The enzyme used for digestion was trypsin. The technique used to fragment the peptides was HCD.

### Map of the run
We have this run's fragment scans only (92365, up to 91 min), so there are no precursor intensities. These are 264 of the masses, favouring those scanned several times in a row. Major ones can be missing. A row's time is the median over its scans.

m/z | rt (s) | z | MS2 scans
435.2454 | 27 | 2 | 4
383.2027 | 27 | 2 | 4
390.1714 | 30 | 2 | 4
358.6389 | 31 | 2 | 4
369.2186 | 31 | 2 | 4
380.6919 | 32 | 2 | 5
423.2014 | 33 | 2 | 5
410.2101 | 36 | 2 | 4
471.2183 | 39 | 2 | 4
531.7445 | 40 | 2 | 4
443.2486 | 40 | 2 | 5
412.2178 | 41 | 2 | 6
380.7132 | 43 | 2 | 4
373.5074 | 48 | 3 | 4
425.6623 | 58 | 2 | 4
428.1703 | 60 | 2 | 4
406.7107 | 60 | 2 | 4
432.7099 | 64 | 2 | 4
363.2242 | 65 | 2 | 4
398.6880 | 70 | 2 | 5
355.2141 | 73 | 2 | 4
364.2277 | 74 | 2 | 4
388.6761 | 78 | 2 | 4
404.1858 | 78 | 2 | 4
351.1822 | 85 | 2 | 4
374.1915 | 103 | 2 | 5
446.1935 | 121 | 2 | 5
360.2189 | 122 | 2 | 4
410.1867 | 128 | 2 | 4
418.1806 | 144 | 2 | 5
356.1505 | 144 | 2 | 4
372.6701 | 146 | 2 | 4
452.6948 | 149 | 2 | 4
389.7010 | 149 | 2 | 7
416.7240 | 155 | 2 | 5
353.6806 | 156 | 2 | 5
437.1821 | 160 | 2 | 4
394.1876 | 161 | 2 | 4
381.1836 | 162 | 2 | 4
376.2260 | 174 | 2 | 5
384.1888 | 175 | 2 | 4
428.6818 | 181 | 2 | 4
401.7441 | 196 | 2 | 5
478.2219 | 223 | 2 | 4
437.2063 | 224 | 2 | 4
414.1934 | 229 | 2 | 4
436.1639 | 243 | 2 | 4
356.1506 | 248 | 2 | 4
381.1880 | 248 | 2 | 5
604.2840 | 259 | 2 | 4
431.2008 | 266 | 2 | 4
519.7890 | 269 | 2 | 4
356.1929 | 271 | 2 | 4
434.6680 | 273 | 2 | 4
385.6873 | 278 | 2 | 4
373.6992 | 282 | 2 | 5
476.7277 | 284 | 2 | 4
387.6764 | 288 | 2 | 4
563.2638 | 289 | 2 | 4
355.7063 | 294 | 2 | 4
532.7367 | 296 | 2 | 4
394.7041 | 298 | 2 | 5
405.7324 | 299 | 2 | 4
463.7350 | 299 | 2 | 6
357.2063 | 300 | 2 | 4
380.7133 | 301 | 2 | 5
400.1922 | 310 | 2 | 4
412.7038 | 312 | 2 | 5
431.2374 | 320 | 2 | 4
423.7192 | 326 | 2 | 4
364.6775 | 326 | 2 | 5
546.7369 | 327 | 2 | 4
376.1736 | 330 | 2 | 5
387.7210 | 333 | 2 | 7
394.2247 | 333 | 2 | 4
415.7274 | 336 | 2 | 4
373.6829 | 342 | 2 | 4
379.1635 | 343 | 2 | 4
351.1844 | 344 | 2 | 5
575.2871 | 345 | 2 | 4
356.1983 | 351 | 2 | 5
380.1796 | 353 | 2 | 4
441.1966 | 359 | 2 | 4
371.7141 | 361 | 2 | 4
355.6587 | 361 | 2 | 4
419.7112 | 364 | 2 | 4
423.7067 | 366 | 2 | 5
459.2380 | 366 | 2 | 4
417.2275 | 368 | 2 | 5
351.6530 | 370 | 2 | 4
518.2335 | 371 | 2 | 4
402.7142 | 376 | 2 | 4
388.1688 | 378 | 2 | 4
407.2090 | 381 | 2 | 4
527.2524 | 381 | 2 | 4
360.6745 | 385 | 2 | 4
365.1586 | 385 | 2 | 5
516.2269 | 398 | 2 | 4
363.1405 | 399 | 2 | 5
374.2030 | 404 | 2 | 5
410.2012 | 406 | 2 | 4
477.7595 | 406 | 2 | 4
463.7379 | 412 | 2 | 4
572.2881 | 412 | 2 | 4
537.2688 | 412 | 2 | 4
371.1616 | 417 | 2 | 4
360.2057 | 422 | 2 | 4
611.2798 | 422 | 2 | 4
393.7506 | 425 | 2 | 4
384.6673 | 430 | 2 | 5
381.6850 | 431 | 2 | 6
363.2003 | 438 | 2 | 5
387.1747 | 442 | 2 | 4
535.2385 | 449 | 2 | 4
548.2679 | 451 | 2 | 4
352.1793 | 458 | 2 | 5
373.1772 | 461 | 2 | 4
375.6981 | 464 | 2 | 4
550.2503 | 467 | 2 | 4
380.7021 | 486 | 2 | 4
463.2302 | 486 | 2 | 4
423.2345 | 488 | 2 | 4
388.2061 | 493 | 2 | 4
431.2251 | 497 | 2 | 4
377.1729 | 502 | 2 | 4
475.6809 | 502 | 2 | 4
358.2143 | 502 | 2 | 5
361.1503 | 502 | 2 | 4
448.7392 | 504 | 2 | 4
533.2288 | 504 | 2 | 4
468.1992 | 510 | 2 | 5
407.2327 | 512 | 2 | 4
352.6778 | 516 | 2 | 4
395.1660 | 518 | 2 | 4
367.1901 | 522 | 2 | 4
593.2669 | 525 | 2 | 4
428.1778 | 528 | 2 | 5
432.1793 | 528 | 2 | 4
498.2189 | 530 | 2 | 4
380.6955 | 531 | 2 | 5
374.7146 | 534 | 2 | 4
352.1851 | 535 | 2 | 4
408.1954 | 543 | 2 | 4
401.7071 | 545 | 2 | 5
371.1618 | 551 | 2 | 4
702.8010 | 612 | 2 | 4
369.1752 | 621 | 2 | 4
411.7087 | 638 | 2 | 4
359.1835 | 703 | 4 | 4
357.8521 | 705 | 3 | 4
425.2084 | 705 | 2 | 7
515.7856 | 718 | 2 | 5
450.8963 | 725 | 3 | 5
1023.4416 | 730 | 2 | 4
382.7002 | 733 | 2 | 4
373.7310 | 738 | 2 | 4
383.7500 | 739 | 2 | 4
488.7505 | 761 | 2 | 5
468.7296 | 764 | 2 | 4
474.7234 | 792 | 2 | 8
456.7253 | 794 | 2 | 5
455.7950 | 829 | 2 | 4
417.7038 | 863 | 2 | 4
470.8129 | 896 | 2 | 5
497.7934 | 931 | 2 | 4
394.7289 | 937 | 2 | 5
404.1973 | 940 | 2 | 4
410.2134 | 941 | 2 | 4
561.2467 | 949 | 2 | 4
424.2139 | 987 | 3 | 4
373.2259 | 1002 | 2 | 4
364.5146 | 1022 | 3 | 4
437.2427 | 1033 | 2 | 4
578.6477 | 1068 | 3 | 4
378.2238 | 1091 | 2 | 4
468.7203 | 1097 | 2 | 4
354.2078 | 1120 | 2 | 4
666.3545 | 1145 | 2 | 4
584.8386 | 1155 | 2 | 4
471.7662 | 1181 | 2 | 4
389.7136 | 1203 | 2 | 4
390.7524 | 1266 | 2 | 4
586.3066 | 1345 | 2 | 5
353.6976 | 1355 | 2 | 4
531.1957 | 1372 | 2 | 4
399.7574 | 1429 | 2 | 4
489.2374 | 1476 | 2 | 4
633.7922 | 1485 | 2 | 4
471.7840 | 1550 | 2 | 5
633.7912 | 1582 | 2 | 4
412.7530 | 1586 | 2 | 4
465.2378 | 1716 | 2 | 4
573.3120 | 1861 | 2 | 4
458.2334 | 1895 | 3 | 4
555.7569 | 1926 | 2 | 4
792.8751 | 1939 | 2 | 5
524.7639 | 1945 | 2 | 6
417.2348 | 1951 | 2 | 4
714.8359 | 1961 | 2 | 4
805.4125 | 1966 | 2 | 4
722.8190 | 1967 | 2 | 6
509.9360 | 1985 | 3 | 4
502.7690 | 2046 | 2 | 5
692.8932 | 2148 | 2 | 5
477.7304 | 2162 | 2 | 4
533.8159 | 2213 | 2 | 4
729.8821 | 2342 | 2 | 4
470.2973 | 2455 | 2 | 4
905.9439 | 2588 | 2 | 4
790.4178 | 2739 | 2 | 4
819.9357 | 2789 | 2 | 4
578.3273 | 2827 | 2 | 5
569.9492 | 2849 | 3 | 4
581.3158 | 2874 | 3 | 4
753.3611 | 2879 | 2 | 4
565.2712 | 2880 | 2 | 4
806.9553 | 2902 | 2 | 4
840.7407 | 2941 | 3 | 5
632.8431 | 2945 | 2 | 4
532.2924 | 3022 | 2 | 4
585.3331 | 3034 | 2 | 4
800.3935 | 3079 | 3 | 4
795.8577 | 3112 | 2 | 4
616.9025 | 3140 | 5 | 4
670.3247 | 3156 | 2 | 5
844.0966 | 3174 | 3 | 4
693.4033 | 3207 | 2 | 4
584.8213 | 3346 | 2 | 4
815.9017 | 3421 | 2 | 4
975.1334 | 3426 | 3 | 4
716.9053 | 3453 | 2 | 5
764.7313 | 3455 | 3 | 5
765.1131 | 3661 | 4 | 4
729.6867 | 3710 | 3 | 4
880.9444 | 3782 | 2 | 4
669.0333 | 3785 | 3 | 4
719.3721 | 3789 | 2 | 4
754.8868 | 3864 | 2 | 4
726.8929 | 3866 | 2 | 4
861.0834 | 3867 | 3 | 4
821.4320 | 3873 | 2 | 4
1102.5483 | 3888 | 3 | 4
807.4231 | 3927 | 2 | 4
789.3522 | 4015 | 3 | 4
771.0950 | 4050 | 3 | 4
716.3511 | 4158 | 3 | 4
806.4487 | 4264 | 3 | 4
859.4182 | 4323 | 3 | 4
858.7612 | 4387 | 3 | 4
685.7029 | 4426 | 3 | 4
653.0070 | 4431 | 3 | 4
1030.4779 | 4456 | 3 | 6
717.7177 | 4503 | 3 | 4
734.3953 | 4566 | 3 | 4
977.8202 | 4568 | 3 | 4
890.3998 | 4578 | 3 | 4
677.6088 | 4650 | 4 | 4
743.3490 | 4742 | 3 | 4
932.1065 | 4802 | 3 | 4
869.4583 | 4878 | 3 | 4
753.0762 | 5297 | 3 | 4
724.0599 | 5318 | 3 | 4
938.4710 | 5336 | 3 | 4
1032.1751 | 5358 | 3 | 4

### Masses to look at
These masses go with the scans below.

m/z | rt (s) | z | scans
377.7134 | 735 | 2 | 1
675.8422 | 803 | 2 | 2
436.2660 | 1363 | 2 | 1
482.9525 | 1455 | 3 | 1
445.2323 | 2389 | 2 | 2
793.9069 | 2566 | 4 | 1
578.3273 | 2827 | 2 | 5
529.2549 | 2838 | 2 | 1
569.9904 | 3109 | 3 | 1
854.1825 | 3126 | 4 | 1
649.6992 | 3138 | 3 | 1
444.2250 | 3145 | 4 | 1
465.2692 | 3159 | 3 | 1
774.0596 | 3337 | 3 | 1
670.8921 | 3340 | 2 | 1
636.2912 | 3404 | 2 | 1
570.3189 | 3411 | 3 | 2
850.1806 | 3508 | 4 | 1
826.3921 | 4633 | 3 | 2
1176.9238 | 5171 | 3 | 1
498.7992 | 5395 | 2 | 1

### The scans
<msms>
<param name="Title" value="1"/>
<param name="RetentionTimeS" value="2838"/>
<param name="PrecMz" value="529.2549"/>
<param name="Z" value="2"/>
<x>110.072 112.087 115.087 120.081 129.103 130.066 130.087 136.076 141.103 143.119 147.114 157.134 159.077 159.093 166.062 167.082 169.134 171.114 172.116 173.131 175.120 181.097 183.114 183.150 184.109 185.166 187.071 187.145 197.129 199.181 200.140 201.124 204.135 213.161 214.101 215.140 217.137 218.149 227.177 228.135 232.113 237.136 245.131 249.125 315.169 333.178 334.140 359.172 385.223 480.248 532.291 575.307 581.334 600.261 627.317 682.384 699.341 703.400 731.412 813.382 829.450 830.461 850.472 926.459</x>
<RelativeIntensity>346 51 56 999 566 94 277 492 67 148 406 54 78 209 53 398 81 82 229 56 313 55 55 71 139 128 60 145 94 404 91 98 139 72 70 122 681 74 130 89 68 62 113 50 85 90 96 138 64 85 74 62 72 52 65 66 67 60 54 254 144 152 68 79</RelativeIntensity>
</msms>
Best candidate: MLGEFFEGK, 99%
Assignments:
| m/z | ion |
|---|---|
| 120.081 | Imm-F |
| 129.103 | y1-H2O |
| 130.087 | y1-NH3 |
| 147.114 | y1 |
| 204.135 | y2 |
| 217.137 | a2 |
| 232.113 | y4-NH3++ |
| 245.131 | b2 |
| 315.169 | y3-H2O |
| 333.178 | y3 |
| 334.140 | int GEF |
| 480.248 | y4 |
| 627.317 | y5 |
| 813.382 | y7 |
| 926.459 | y8 |

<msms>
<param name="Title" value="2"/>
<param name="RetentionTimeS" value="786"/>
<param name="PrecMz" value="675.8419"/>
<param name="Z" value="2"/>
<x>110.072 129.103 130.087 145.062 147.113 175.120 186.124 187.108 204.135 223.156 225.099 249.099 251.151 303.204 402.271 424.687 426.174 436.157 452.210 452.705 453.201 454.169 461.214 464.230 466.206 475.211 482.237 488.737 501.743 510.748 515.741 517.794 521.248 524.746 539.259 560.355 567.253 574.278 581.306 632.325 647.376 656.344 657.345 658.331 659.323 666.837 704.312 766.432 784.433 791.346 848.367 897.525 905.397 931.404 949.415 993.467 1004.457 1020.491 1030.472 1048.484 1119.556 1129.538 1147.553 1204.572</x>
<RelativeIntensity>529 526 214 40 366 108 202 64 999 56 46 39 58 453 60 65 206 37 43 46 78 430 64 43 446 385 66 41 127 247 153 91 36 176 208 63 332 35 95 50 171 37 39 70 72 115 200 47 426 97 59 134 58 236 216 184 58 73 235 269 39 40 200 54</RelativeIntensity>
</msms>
Best candidate: SGGDHIHSGTVVGK, 99%
Assignments:
| m/z | ion |
|---|---|
| 110.072 | Imm-H |
| 129.103 | y1-H2O |
| 130.087 | y1-NH3 |
| 145.062 | b2 |
| 147.113 | y1 |
| 186.124 | y2-H2O |
| 187.108 | y2-NH3 |
| 204.135 | y2 |
| 223.156 | int HI-CO |
| 225.099 | int HS |
| 251.151 | int HI |
| 303.204 | y3 |
| 402.271 | y4 |
| 424.687 | b9++ |
| 426.174 | a5 |
| 436.157 | b5-H2O |
| 454.169 | b5 |
| 466.206 | b10-H2O++ |
| 475.211 | b10++ |
| 515.741 | b11-H2O++ |
| 517.794 | y10++ |
| 524.746 | b11++ |
| 539.259 | a6 |
| 567.253 | b6 |
| 574.278 | b12++ |
| 632.325 | y13++ |
| 647.376 | y7 |
| 666.837 | precursor-H2O++ |
| 704.312 | b7 |
| 784.433 | y8 |
| 791.346 | b8 |
| 848.367 | b9 |
| 897.525 | y9 |
| 931.404 | b10-H2O |
| 949.415 | b10 |
| 1020.491 | a11 |
| 1030.472 | b11-H2O |
| 1048.484 | b11 |
| 1119.556 | a12 |
| 1129.538 | b12-H2O |
| 1147.553 | b12 |
| 1204.572 | b13 |

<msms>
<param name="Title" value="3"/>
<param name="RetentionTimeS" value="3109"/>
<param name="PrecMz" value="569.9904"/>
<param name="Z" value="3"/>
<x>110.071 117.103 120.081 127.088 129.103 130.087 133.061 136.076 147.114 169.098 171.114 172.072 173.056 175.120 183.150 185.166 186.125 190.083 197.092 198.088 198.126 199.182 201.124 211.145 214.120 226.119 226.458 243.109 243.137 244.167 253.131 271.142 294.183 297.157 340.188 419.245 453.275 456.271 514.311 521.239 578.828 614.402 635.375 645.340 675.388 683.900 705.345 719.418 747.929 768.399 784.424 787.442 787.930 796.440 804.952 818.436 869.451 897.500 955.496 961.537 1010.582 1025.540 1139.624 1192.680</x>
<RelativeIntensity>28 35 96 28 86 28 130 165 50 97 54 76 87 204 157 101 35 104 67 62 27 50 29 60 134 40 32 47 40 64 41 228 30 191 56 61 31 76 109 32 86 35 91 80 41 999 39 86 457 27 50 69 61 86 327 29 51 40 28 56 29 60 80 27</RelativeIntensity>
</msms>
Best candidate: VNGAPIELIRPEMLR, 99%
Assignments:
| m/z | ion |
|---|---|
| 169.098 | int AP |
| 172.072 | int NG |
| 175.120 | y1 |
| 183.150 | int PI-CO |
| 186.125 | a2 |
| 197.092 | b2-NH3 |
| 211.145 | int PI |
| 214.120 | b2 |
| 226.119 | int GAP |
| 243.109 | int NGA |
| 243.137 | int IE |
| 253.131 | b3-H2O |
| 271.142 | b3 |
| 340.188 | int PIE |
| 419.245 | y3 |
| 453.275 | int PIEL |
| 514.311 | y8++ |
| 578.828 | y9++ |
| 635.375 | y10++ |
| 645.340 | y5 |
| 675.388 | y11-NH3++ |
| 683.900 | y11++ |
| 719.418 | y12++ |
| 747.929 | y13++ |
| 784.424 | y6-NH3 |
| 796.440 | y14-NH3++ |
| 804.952 | y14++ |
| 897.500 | y7-NH3 |
| 1010.582 | y8-NH3 |
| 1139.624 | y9-NH3 |

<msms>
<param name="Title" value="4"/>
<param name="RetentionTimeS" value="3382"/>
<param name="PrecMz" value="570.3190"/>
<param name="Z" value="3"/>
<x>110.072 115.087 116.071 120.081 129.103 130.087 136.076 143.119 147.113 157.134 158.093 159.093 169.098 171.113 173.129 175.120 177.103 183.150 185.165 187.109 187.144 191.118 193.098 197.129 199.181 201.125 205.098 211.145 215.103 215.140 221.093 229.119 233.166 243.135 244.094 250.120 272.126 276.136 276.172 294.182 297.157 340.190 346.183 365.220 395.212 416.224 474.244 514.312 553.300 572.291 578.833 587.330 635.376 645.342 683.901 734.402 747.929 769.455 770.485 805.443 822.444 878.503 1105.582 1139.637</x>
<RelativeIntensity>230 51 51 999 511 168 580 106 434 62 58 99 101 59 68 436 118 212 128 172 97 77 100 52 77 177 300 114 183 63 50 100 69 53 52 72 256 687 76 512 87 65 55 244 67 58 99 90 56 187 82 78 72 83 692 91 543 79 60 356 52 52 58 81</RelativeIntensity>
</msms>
Relative to scan 3, this peptide measures about 0.99 Da heavier. The peaks in common include scan 3's y1, y5, y8++, y9++, y10++, y11++ and y13++. Shifted by that mass, divided by the ion's charge: that scan's b2 to 215.103, b3 to 272.126, y14++ to 805.443.
Best candidate: VN(deam)GAPIELIRPEMLR, 99%
Assignments:
| m/z | ion |
|---|---|
| 158.093 | y1-NH3 |
| 175.120 | y1 |
| 187.109 | a2 |
| 215.103 | b2 |
| 244.094 | int N(deam)GA |
| 272.126 | b3 |
| 340.190 | int PIE |
| 514.312 | y8++ |
| 553.300 | b6 |
| 578.833 | y9++ |
| 635.376 | y10++ |
| 645.342 | y5 |
| 683.901 | y11++ |
| 747.929 | y13++ |
| 805.443 | y14++ |
| 1139.637 | y9-NH3 |

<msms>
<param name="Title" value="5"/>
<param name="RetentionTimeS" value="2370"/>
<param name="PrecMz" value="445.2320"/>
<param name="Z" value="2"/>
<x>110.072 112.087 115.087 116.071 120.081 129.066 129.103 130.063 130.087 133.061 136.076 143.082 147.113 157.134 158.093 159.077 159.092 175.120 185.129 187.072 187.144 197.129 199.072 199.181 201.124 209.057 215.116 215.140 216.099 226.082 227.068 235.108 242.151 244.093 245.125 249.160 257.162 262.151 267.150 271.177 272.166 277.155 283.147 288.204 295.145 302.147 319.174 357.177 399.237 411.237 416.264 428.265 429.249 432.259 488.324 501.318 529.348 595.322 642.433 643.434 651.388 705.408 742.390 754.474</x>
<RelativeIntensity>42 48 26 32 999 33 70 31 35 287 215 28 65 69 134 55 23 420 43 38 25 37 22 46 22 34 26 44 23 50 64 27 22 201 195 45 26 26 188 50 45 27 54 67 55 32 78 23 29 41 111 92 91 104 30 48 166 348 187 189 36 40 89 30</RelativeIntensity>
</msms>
Best candidate: FFYLSGR, 95%
Assignments:
| m/z | ion |
|---|---|
| 112.087 | Imm-R-NH3 |
| 120.081 | Imm-F |
| 136.076 | Imm-Y |
| 158.093 | y1-NH3 |
| 175.120 | y1 |
| 201.124 | int LS |
| 215.116 | y2-NH3 |
| 249.160 | int YL-CO |
| 267.150 | a2 |
| 277.155 | int YL |
| 295.145 | b2 |
| 302.147 | y3-NH3 |
| 319.174 | y3 |
| 432.259 | y4 |
| 595.322 | y5 |
| 742.390 | y6 |

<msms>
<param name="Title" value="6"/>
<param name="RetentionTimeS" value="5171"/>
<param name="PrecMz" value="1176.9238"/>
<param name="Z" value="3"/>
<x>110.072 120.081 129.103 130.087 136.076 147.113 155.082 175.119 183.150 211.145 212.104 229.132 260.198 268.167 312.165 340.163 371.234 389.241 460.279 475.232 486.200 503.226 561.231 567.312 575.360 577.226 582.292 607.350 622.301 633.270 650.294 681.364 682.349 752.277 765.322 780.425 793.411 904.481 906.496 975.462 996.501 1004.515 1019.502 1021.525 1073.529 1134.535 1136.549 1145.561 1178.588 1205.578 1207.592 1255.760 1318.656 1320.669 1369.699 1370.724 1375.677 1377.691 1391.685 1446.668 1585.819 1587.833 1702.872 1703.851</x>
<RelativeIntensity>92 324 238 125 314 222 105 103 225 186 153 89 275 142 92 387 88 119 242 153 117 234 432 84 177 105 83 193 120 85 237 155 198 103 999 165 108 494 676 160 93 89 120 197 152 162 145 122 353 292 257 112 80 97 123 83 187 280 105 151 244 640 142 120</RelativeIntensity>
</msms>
Best candidate: VAGGPLGEITDPLYPGGSFDPLGLADDPEAFAELK, 90%
Assignments:
| m/z | ion |
|---|---|
| 120.081 | Imm-F |
| 129.103 | y1-H2O |
| 130.087 | y1-NH3 |
| 136.076 | Imm-Y |
| 147.113 | y1 |
| 212.104 | int GGP |
| 260.198 | y2 |
| 268.167 | int GPL |
| 371.234 | y3-H2O |
| 389.241 | y3 |
| 460.279 | y4 |
| 561.231 | int PGGSFD |
| 567.312 | int PLGLAD |
| 607.350 | y5 |
| 681.364 | b8 |
| 793.411 | y15++ |
| 904.481 | y8 |
| 1019.502 | y9 |
| 1073.529 | y21++ |
| 1134.535 | y10 |
| 1205.578 | y11 |
| 1318.656 | y12 |
| 1375.677 | y13 |
| 1585.819 | y15 |

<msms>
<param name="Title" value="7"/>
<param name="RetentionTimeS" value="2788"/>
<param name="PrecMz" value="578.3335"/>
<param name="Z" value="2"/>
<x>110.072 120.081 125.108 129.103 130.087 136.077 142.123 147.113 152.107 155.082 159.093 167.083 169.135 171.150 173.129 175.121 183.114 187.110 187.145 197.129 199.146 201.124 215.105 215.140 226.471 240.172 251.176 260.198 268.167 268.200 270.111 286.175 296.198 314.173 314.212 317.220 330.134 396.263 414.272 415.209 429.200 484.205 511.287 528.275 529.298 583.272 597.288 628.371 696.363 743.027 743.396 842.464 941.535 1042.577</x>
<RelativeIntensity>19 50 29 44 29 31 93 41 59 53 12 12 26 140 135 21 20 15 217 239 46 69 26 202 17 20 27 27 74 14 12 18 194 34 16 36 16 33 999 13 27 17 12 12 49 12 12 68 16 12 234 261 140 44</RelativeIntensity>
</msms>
Best candidate: LTVVDVDPGLK, 99%
Assignments:
| m/z | ion |
|---|---|
| 129.103 | y1-H2O |
| 130.087 | y1-NH3 |
| 147.113 | y1 |
| 155.082 | int PG |
| 171.150 | int VV-CO |
| 173.129 | int TV-CO |
| 183.114 | int TV-H2O |
| 187.110 | int VD-CO |
| 187.145 | a2 |
| 197.129 | b2-H2O |
| 199.146 | int VV |
| 201.124 | int TV |
| 215.105 | int VD |
| 215.140 | b2 |
| 260.198 | y2 |
| 268.167 | int PGL |
| 270.111 | int DPG |
| 296.198 | b3-H2O |
| 314.173 | int VVD |
| 314.212 | b3 |
| 317.220 | y3 |
| 330.134 | int DVD |
| 396.263 | y4-H2O |
| 414.272 | y4 |
| 429.200 | int VDVD |
| 511.287 | y5-H2O |
| 529.298 | y5 |
| 628.371 | y6 |
| 743.396 | y7 |
| 842.464 | y8 |
| 941.535 | y9 |
| 1042.577 | y10 |

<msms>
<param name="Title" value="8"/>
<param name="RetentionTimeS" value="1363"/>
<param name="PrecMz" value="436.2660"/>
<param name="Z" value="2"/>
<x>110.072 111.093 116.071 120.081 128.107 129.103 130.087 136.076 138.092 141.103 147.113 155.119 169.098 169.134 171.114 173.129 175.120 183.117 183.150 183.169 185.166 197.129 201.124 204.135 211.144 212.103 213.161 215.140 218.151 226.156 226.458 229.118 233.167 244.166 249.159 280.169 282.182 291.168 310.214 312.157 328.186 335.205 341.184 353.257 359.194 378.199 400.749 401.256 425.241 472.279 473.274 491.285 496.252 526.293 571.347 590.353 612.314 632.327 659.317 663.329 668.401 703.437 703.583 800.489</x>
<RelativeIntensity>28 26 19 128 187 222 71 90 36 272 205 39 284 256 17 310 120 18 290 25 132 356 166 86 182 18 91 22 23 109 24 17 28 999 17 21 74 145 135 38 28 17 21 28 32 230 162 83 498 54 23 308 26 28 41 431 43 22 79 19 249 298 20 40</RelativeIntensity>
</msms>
Best candidate: APLVLSSGK, 99%
Assignments:
| m/z | ion |
|---|---|
| 129.103 | y1-H2O |
| 130.087 | y1-NH3 |
| 141.103 | a2 |
| 147.113 | y1 |
| 169.098 | b2 |
| 204.135 | y2 |
| 282.182 | b3 |
| 291.168 | y3 |
| 310.214 | int PLV |
| 378.199 | y4 |
| 400.749 | y8++ |
| 473.274 | y5-H2O |
| 491.285 | y5 |
| 590.353 | y6 |
| 668.401 | b7 |
| 703.437 | y7 |
| 800.489 | y8 |

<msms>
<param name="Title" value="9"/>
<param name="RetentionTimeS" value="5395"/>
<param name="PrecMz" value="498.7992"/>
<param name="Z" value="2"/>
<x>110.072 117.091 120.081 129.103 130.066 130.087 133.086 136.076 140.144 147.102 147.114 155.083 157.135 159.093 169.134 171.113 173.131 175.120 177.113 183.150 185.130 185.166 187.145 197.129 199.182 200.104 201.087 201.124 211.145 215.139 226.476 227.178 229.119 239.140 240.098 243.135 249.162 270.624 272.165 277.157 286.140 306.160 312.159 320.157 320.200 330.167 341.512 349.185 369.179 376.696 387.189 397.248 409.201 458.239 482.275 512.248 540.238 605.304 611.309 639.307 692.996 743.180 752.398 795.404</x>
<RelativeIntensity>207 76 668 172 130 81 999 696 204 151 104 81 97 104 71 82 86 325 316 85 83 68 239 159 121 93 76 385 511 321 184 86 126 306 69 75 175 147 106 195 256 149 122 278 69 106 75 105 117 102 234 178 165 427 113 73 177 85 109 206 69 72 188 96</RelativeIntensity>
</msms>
Best candidate: not identified

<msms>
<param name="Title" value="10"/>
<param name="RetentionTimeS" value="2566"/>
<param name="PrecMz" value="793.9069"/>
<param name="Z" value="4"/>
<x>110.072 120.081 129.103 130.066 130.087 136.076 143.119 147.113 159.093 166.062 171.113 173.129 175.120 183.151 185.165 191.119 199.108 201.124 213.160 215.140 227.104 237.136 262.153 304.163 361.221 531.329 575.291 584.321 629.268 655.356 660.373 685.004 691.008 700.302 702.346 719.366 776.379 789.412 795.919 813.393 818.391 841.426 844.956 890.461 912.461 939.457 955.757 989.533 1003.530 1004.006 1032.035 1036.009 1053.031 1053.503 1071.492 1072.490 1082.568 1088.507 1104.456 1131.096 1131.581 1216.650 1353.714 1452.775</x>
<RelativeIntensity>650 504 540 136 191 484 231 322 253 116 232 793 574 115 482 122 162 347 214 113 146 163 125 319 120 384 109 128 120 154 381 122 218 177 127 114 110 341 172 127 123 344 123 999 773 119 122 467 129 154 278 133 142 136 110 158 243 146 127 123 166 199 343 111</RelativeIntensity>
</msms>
Best candidate: no confident match

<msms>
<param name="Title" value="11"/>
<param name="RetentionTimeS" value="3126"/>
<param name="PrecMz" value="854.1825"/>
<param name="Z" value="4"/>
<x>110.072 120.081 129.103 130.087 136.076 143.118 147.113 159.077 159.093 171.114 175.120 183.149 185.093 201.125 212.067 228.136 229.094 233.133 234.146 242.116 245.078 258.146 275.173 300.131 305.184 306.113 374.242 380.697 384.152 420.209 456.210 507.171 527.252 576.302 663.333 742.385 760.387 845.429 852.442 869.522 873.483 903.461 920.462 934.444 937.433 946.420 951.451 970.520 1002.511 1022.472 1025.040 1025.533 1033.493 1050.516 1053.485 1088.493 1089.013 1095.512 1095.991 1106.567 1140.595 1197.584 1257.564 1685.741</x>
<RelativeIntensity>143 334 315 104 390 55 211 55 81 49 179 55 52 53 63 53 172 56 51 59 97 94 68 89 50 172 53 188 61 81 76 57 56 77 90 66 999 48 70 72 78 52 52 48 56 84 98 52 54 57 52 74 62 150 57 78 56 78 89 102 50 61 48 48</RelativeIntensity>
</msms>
Best candidate: TGM(ox)LSTVGYYIYGDNKLESPHTTPDAVLVQK, 90%
Assignments:
| m/z | ion |
|---|---|
| 110.072 | Imm-H |
| 129.103 | y1-H2O |
| 130.087 | y1-NH3 |
| 136.076 | Imm-Y |
| 147.113 | y1 |
| 159.077 | b2 |
| 242.116 | b3-CH4SO |
| 258.146 | y2-NH3 |
| 275.173 | y2 |
| 306.113 | b3 |
| 374.242 | y3 |
| 869.522 | y8 |
| 873.483 | y16-NH3++ |
| 903.461 | y24+++ |
| 1025.040 | y19++ |
| 1025.533 | y19++ iso1 |
| 1106.567 | y20++ |

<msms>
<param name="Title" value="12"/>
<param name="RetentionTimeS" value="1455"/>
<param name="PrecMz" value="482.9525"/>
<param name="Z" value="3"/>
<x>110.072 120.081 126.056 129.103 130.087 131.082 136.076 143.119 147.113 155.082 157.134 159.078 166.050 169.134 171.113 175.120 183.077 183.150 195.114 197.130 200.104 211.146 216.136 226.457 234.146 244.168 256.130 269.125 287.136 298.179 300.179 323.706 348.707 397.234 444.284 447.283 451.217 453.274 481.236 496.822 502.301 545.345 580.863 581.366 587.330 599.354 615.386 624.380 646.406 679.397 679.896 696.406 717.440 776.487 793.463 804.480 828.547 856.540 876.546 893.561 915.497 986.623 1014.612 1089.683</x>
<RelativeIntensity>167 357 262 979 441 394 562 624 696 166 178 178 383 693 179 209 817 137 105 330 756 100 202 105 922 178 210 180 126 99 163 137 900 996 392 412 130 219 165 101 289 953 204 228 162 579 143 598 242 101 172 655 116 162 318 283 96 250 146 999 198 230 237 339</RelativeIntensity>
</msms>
Best candidate: AQSAPVPRPVPLSK, 99%
Assignments:
| m/z | ion |
|---|---|
| 129.103 | y1-H2O |
| 130.087 | y1-NH3 |
| 147.113 | y1 |
| 183.077 | b2-NH3 |
| 200.104 | b2 |
| 216.136 | y2-H2O |
| 234.146 | y2 |
| 256.130 | int SAP |
| 269.125 | b3-H2O |
| 287.136 | b3 |
| 298.179 | int PLS |
| 444.284 | y4 |
| 447.283 | y8++ |
| 496.822 | y9++ |
| 545.345 | y10++ |
| 580.863 | y11++ |
| 581.366 | y11++ iso1 |
| 624.380 | y12++ |
| 646.406 | int PVPRPV |
| 679.896 | y13-NH3++ |
| 893.561 | y8 |
| 1089.683 | y10 |

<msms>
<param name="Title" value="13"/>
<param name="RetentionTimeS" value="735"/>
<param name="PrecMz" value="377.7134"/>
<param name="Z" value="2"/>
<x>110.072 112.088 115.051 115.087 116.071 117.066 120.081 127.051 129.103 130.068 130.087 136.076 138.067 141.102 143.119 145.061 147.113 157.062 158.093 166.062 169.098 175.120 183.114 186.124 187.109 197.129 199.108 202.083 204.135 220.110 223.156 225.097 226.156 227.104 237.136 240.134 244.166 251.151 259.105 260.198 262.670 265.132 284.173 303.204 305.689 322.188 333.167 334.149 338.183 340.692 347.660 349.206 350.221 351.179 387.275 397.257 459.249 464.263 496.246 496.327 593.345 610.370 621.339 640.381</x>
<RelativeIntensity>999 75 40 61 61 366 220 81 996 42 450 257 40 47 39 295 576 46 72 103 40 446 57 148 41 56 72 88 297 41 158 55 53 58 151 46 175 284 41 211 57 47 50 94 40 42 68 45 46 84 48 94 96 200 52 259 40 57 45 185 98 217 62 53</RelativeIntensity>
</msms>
Best candidate: GSNVHLK, 99%
Assignments:
| m/z | ion |
|---|---|
| 110.072 | Imm-H |
| 117.066 | a2 |
| 127.051 | b2-H2O |
| 129.103 | y1-H2O |
| 130.087 | y1-NH3 |
| 145.061 | b2 |
| 147.113 | y1 |
| 202.083 | int SN |
| 223.156 | int HL-CO |
| 237.136 | int VH |
| 251.151 | int HL |
| 259.105 | b3 |
| 260.198 | y2 |
| 305.689 | y5++ |
| 340.692 | y6-NH3++ |
| 349.206 | y6++ |
| 350.221 | int VHL |
| 351.179 | int NVH |
| 397.257 | y3 |
| 464.263 | int NVHL |
| 496.327 | y4 |
| 593.345 | y5-NH3 |
| 610.370 | y5 |

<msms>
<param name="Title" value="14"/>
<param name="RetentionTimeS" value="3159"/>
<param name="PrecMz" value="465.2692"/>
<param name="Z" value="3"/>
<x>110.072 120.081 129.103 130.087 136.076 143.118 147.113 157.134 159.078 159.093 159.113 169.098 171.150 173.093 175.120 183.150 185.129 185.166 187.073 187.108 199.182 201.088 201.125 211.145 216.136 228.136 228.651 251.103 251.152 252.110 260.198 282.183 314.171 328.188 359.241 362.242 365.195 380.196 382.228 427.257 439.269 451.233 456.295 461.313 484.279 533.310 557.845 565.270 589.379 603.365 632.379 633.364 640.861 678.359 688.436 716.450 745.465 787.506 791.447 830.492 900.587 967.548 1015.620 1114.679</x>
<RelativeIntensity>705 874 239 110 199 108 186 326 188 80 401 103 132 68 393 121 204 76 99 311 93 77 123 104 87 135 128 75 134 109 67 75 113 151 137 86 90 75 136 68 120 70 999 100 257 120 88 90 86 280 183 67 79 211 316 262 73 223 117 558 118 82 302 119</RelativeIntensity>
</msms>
Best candidate: LAELHNLFPALR, 99%
Assignments:
| m/z | ion |
|---|---|
| 110.072 | Imm-H |
| 120.081 | Imm-F |
| 157.134 | a2 |
| 169.098 | int PA |
| 173.093 | int AE-CO |
| 175.120 | y1 |
| 185.129 | b2 |
| 201.088 | int AE |
| 228.136 | int NL |
| 228.651 | y4++ |
| 251.152 | int LH |
| 252.110 | int HN |
| 282.183 | int PAL |
| 314.171 | b3 |
| 359.241 | y3 |
| 365.195 | int LHN |
| 380.196 | int ELH |
| 427.257 | b4 |
| 439.269 | y4-NH3 |
| 451.233 | int AELH |
| 456.295 | y4 |
| 484.279 | y8++ |
| 603.365 | y5 |
| 640.861 | y11++ |
| 678.359 | b6 |
| 716.450 | y6 |
| 791.447 | b7 |
| 830.492 | y7 |
| 967.548 | y8 |

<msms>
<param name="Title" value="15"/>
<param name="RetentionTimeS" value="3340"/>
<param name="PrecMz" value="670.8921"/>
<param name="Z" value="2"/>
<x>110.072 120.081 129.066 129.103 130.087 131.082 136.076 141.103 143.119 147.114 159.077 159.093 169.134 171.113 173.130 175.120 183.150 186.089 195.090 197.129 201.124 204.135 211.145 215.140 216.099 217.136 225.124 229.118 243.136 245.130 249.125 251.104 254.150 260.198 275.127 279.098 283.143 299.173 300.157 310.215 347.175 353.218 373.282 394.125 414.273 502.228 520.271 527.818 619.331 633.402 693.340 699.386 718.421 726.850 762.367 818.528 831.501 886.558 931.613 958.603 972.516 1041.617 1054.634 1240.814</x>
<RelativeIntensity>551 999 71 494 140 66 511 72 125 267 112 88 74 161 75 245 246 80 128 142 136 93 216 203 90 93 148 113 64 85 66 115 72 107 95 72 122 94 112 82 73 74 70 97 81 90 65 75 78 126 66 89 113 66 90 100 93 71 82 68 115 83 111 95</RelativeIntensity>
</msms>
Best candidate: ISVDASLAGPIIGK, 60% / LGPKDESLQILK, 15% / another sequence or form, 25%
Assignments (top candidate):
| m/z | ion |
|---|---|
| 129.103 | y1-H2O |
| 130.087 | y1-NH3 |
| 147.114 | y1 |
| 173.130 | a2 |
| 201.124 | b2 |
| 204.135 | y2 |

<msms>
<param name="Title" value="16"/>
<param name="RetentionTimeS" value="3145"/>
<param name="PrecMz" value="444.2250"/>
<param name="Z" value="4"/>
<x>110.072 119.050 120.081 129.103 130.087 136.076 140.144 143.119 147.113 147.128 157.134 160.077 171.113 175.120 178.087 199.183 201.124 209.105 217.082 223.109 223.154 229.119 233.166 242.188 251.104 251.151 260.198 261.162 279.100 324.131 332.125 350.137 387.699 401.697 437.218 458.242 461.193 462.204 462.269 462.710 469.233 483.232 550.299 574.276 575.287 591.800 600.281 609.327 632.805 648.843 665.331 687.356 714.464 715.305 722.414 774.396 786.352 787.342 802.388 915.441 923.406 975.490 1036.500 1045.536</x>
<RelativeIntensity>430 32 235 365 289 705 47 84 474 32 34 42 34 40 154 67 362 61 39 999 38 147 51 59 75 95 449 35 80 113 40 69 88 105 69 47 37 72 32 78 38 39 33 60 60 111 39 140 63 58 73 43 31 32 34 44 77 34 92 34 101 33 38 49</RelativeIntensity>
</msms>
Best candidate: SYDLLHADHLFSDIK, 99%
Assignments:
| m/z | ion |
|---|---|
| 110.072 | Imm-H |
| 120.081 | Imm-F |
| 129.103 | y1-H2O |
| 130.087 | y1-NH3 |
| 136.076 | Imm-Y |
| 147.113 | y1 |
| 201.124 | int DL-CO |
| 209.105 | int HA |
| 223.109 | a2 |
| 223.154 | int LH-CO |
| 229.119 | int DL |
| 233.166 | int LF-CO |
| 242.188 | y2-H2O |
| 251.104 | b2 |
| 251.151 | int LH |
| 260.198 | y2 |
| 261.162 | int LF |
| 279.100 | int YD |
| 324.131 | int HAD |
| 332.125 | int FSD-H2O |
| 350.137 | int FSD |
| 437.218 | int LHAD |
| 461.193 | int HADH |
| 591.800 | y10++ |
| 609.327 | y5 |
| 722.414 | y6 |
| 1045.536 | y9 |

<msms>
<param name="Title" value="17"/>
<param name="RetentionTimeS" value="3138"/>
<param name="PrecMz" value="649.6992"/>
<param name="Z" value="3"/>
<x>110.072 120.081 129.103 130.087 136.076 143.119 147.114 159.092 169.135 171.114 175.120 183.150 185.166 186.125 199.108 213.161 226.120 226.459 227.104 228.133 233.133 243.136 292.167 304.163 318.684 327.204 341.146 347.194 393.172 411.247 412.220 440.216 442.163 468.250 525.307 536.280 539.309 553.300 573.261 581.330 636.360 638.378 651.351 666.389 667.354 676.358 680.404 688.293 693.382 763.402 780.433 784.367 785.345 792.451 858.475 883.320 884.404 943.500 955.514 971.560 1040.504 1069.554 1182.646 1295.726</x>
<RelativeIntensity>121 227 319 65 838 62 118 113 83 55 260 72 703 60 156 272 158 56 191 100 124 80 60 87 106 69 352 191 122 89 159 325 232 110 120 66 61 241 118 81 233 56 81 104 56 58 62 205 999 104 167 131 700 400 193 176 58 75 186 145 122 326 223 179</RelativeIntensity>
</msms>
Best candidate: IVPENVLLNYVGPQHVR, 99%
Assignments:
| m/z | ion |
|---|---|
| 110.072 | Imm-H |
| 136.076 | Imm-Y |
| 175.120 | y1 |
| 185.166 | a2 |
| 199.108 | int PE-CO |
| 213.161 | b2 |
| 226.120 | int PQ |
| 227.104 | int PE |
| 228.133 | int LN |
| 318.684 | y5++ |
| 327.204 | int NVL |
| 341.146 | int PEN |
| 347.194 | y6++ |
| 411.247 | y3 |
| 440.216 | int VPEN |
| 525.307 | a5 |
| 539.309 | y4 |
| 553.300 | b5 |
| 636.360 | y5 |
| 666.389 | int PENVLL |
| 676.358 | y6-NH3 |
| 693.382 | y6 |
| 792.451 | y7 |
| 955.514 | y8 |
| 1069.554 | y9 |
| 1182.646 | y10 |
| 1295.726 | y11 |

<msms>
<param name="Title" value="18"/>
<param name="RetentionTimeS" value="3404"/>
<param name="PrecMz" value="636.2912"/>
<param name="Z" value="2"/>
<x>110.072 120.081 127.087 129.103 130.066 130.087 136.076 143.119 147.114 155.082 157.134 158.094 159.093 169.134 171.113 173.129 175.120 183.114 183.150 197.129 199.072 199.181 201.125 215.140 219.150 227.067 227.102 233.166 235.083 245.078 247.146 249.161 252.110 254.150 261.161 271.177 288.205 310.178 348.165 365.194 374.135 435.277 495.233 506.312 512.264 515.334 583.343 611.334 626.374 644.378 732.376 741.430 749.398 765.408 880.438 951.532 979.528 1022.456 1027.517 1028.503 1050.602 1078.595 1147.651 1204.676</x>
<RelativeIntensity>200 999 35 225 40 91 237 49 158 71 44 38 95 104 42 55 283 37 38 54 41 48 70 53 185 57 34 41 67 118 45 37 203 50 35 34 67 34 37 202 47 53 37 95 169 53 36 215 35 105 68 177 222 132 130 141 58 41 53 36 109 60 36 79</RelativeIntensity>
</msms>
Best candidate: EDFMNEAFLR, 99%
Assignments:
| m/z | ion |
|---|---|
| 120.081 | Imm-F |
| 158.094 | y1-NH3 |
| 175.120 | y1 |
| 227.067 | b2-H2O |
| 245.078 | b2 |
| 271.177 | y2-NH3 |
| 288.205 | y2 |
| 374.135 | b3-H2O |
| 435.277 | y3 |
| 506.312 | y4 |
| 732.376 | y6-NH3 |
| 749.398 | y6 |
| 880.438 | y7 |
| 1027.517 | y8 |

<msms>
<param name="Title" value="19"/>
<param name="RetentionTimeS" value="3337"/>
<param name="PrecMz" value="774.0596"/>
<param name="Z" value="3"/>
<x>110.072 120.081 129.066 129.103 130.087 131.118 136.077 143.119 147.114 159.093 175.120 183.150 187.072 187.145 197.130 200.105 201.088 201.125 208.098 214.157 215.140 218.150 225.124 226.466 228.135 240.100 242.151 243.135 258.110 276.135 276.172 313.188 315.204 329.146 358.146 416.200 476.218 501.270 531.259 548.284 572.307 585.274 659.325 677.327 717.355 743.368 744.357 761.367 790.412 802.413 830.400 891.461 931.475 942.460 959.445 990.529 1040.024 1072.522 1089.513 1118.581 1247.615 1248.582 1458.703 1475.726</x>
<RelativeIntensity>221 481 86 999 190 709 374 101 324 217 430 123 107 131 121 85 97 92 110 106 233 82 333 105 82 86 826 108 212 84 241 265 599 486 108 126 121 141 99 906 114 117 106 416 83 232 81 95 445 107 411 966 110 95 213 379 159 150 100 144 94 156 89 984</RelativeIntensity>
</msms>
Best candidate: LQAEQFKPMEQVTLEPFER, 99%
Assignments:
| m/z | ion |
|---|---|
| 120.081 | Imm-F |
| 175.120 | y1 |
| 187.145 | int TL-CO |
| 197.130 | int TL-H2O |
| 200.105 | int QA |
| 201.088 | int AE |
| 201.125 | int VT |
| 214.157 | a2 |
| 215.140 | int TL |
| 225.124 | b2-NH3 |
| 228.135 | int QV |
| 240.100 | int EQ-H2O |
| 242.151 | b2 |
| 243.135 | int LE |
| 258.110 | int EQ |
| 276.135 | int QF |
| 276.172 | int FK |
| 313.188 | b3 |
| 329.146 | int QAE |
| 358.146 | int PME |
| 476.218 | int AEQF |
| 531.259 | y4-NH3 |
| 548.284 | y4 |
| 585.274 | int PMEQV |
| 677.327 | y5 |
| 717.355 | b6 |
| 790.412 | y6 |
| 802.413 | y13++ |
| 891.461 | y7 |
| 990.529 | y8 |
| 1040.024 | y17++ |
| 1118.581 | y9 |
| 1458.703 | y12-NH3 |
| 1475.726 | y12 |
Probable co-eluting peptide: MGINPIMM(ox)SAGELESGNAGEPAK, charge 3, m/z 774.02; its peaks: y1 147.114, y2 218.150, y3 315.204, b4 416.200, y5 501.270, y6 572.307, y8 743.368, y9 830.400, y10 959.445

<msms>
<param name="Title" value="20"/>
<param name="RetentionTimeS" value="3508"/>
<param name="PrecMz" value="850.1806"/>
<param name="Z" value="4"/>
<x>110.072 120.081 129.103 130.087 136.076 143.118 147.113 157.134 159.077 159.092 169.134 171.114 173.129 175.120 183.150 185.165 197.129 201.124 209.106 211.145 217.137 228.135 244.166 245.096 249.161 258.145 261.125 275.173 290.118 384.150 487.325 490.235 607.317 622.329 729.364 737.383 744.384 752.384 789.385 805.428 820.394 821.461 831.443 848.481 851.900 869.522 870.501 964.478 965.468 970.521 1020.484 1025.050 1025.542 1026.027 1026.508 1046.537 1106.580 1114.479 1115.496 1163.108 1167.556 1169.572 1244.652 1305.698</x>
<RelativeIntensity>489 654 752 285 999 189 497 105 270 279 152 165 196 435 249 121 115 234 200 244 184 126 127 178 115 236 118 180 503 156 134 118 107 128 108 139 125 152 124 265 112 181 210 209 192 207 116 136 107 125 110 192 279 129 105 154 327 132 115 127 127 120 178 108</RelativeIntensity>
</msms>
Compared with scan 11, the neutral mass is about 16.01 Da lighter. Shared peaks include that scan's b2, y1, y2, y8, y19++ and y20++.
Best candidate: TGMLSTVGYYIYGDNKLESPHTTPDAVLVQK, 90%
Assignments:
| m/z | ion |
|---|---|
| 110.072 | Imm-H |
| 129.103 | y1-H2O |
| 130.087 | y1-NH3 |
| 136.076 | Imm-Y |
| 147.113 | y1 |
| 159.077 | b2 |
| 244.166 | y4++ |
| 258.145 | y2-NH3 |
| 275.173 | y2 |
| 290.118 | b3 |
| 487.325 | y4 |
| 490.235 | b5 |
| 729.364 | b8-H2O |
| 752.384 | y14-H2O++ |
| 869.522 | y8 |
| 1025.050 | y19++ |
| 1025.542 | y19++ iso1 |
| 1106.580 | y20++ |
| 1163.108 | y21++ |
| 1244.652 | y22++ |
| 1305.698 | y12 |

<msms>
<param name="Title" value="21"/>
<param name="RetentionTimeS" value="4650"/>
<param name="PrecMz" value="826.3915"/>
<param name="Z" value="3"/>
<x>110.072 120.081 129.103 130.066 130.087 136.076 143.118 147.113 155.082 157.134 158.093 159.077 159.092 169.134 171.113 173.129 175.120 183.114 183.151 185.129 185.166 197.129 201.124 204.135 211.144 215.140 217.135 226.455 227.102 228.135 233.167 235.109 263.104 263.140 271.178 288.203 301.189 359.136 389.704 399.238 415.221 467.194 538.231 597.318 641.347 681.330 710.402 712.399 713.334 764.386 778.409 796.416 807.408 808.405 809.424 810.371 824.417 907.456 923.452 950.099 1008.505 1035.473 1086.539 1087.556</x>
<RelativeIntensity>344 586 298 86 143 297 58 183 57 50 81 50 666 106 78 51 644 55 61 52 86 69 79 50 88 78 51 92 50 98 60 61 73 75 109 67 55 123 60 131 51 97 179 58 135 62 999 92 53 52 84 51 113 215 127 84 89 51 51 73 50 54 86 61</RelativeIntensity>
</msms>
Best candidate: unidentified

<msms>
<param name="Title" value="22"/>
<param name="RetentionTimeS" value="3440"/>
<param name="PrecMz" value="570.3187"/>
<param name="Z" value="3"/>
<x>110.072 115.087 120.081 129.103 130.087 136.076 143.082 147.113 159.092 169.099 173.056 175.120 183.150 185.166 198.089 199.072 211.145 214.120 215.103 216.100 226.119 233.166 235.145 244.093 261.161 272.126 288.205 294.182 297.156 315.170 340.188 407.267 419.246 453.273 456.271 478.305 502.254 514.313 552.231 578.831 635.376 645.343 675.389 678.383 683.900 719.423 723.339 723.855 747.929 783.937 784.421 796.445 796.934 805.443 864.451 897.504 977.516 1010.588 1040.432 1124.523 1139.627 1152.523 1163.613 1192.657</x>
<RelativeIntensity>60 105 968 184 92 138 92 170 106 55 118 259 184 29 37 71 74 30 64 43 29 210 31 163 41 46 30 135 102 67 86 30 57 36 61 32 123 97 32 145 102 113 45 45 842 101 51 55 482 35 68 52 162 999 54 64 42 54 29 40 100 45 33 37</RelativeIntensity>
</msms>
The same precursor as scan 4. The peaks in common include that scan's y1, y5, y8++, y9++, y10++, y11++, y13++ and y14++.
Best candidate: VN(deam)GAPIELIRPEMLR, 99%
Assignments:
| m/z | ion |
|---|---|
| 169.099 | int AP |
| 173.056 | int N(deam)G |
| 175.120 | y1 |
| 183.150 | int PI-CO |
| 211.145 | int PI |
| 215.103 | b2 |
| 226.119 | int GAP |
| 244.093 | int N(deam)GA |
| 272.126 | b3 |
| 288.205 | y2 |
| 340.188 | int PIE |
| 419.246 | y3 |
| 453.273 | int PIEL |
| 514.313 | y8++ |
| 578.831 | y9++ |
| 635.376 | y10++ |
| 645.343 | y5 |
| 675.389 | y11-NH3++ |
| 683.900 | y11++ |
| 719.423 | y12++ |
| 747.929 | y13++ |
| 784.421 | y6-NH3 |
| 796.445 | y14-H2O++ |
| 796.934 | y14-NH3++ |
| 805.443 | y14++ |
| 897.504 | y7-NH3 |
| 1010.588 | y8-NH3 |
| 1139.627 | y9-NH3 |

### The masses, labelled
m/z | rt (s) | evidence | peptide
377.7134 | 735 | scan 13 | GSNVHLK
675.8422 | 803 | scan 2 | SGGDHIHSGTVVGK
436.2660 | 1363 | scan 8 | APLVLSSGK
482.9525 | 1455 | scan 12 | AQSAPVPRPVPLSK
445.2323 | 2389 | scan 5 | FFYLSGR
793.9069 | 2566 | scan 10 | not assigned
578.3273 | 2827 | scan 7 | LTVVDVDPGLK
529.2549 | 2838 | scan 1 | MLGEFFEGK
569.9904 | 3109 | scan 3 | VNGAPIELIRPEMLR
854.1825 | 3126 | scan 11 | TGM(ox)LSTVGYYIYGDNKLESPHTTPDAVLVQK
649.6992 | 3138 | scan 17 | IVPENVLLNYVGPQHVR
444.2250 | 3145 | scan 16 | SYDLLHADHLFSDIK
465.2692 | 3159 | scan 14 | LAELHNLFPALR
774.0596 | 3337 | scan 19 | LQAEQFKPMEQVTLEPFER
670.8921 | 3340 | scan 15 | ISVDASLAGPIIGK (uncertain)
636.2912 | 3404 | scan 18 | EDFMNEAFLR
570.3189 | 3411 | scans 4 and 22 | VN(deam)GAPIELIRPEMLR
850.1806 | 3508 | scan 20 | TGMLSTVGYYIYGDNKLESPHTTPDAVLVQK
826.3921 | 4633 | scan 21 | not assigned
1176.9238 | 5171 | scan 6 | VAGGPLGEITDPLYPGGSFDPLGLADDPEAFAELK
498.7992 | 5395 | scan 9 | not assigned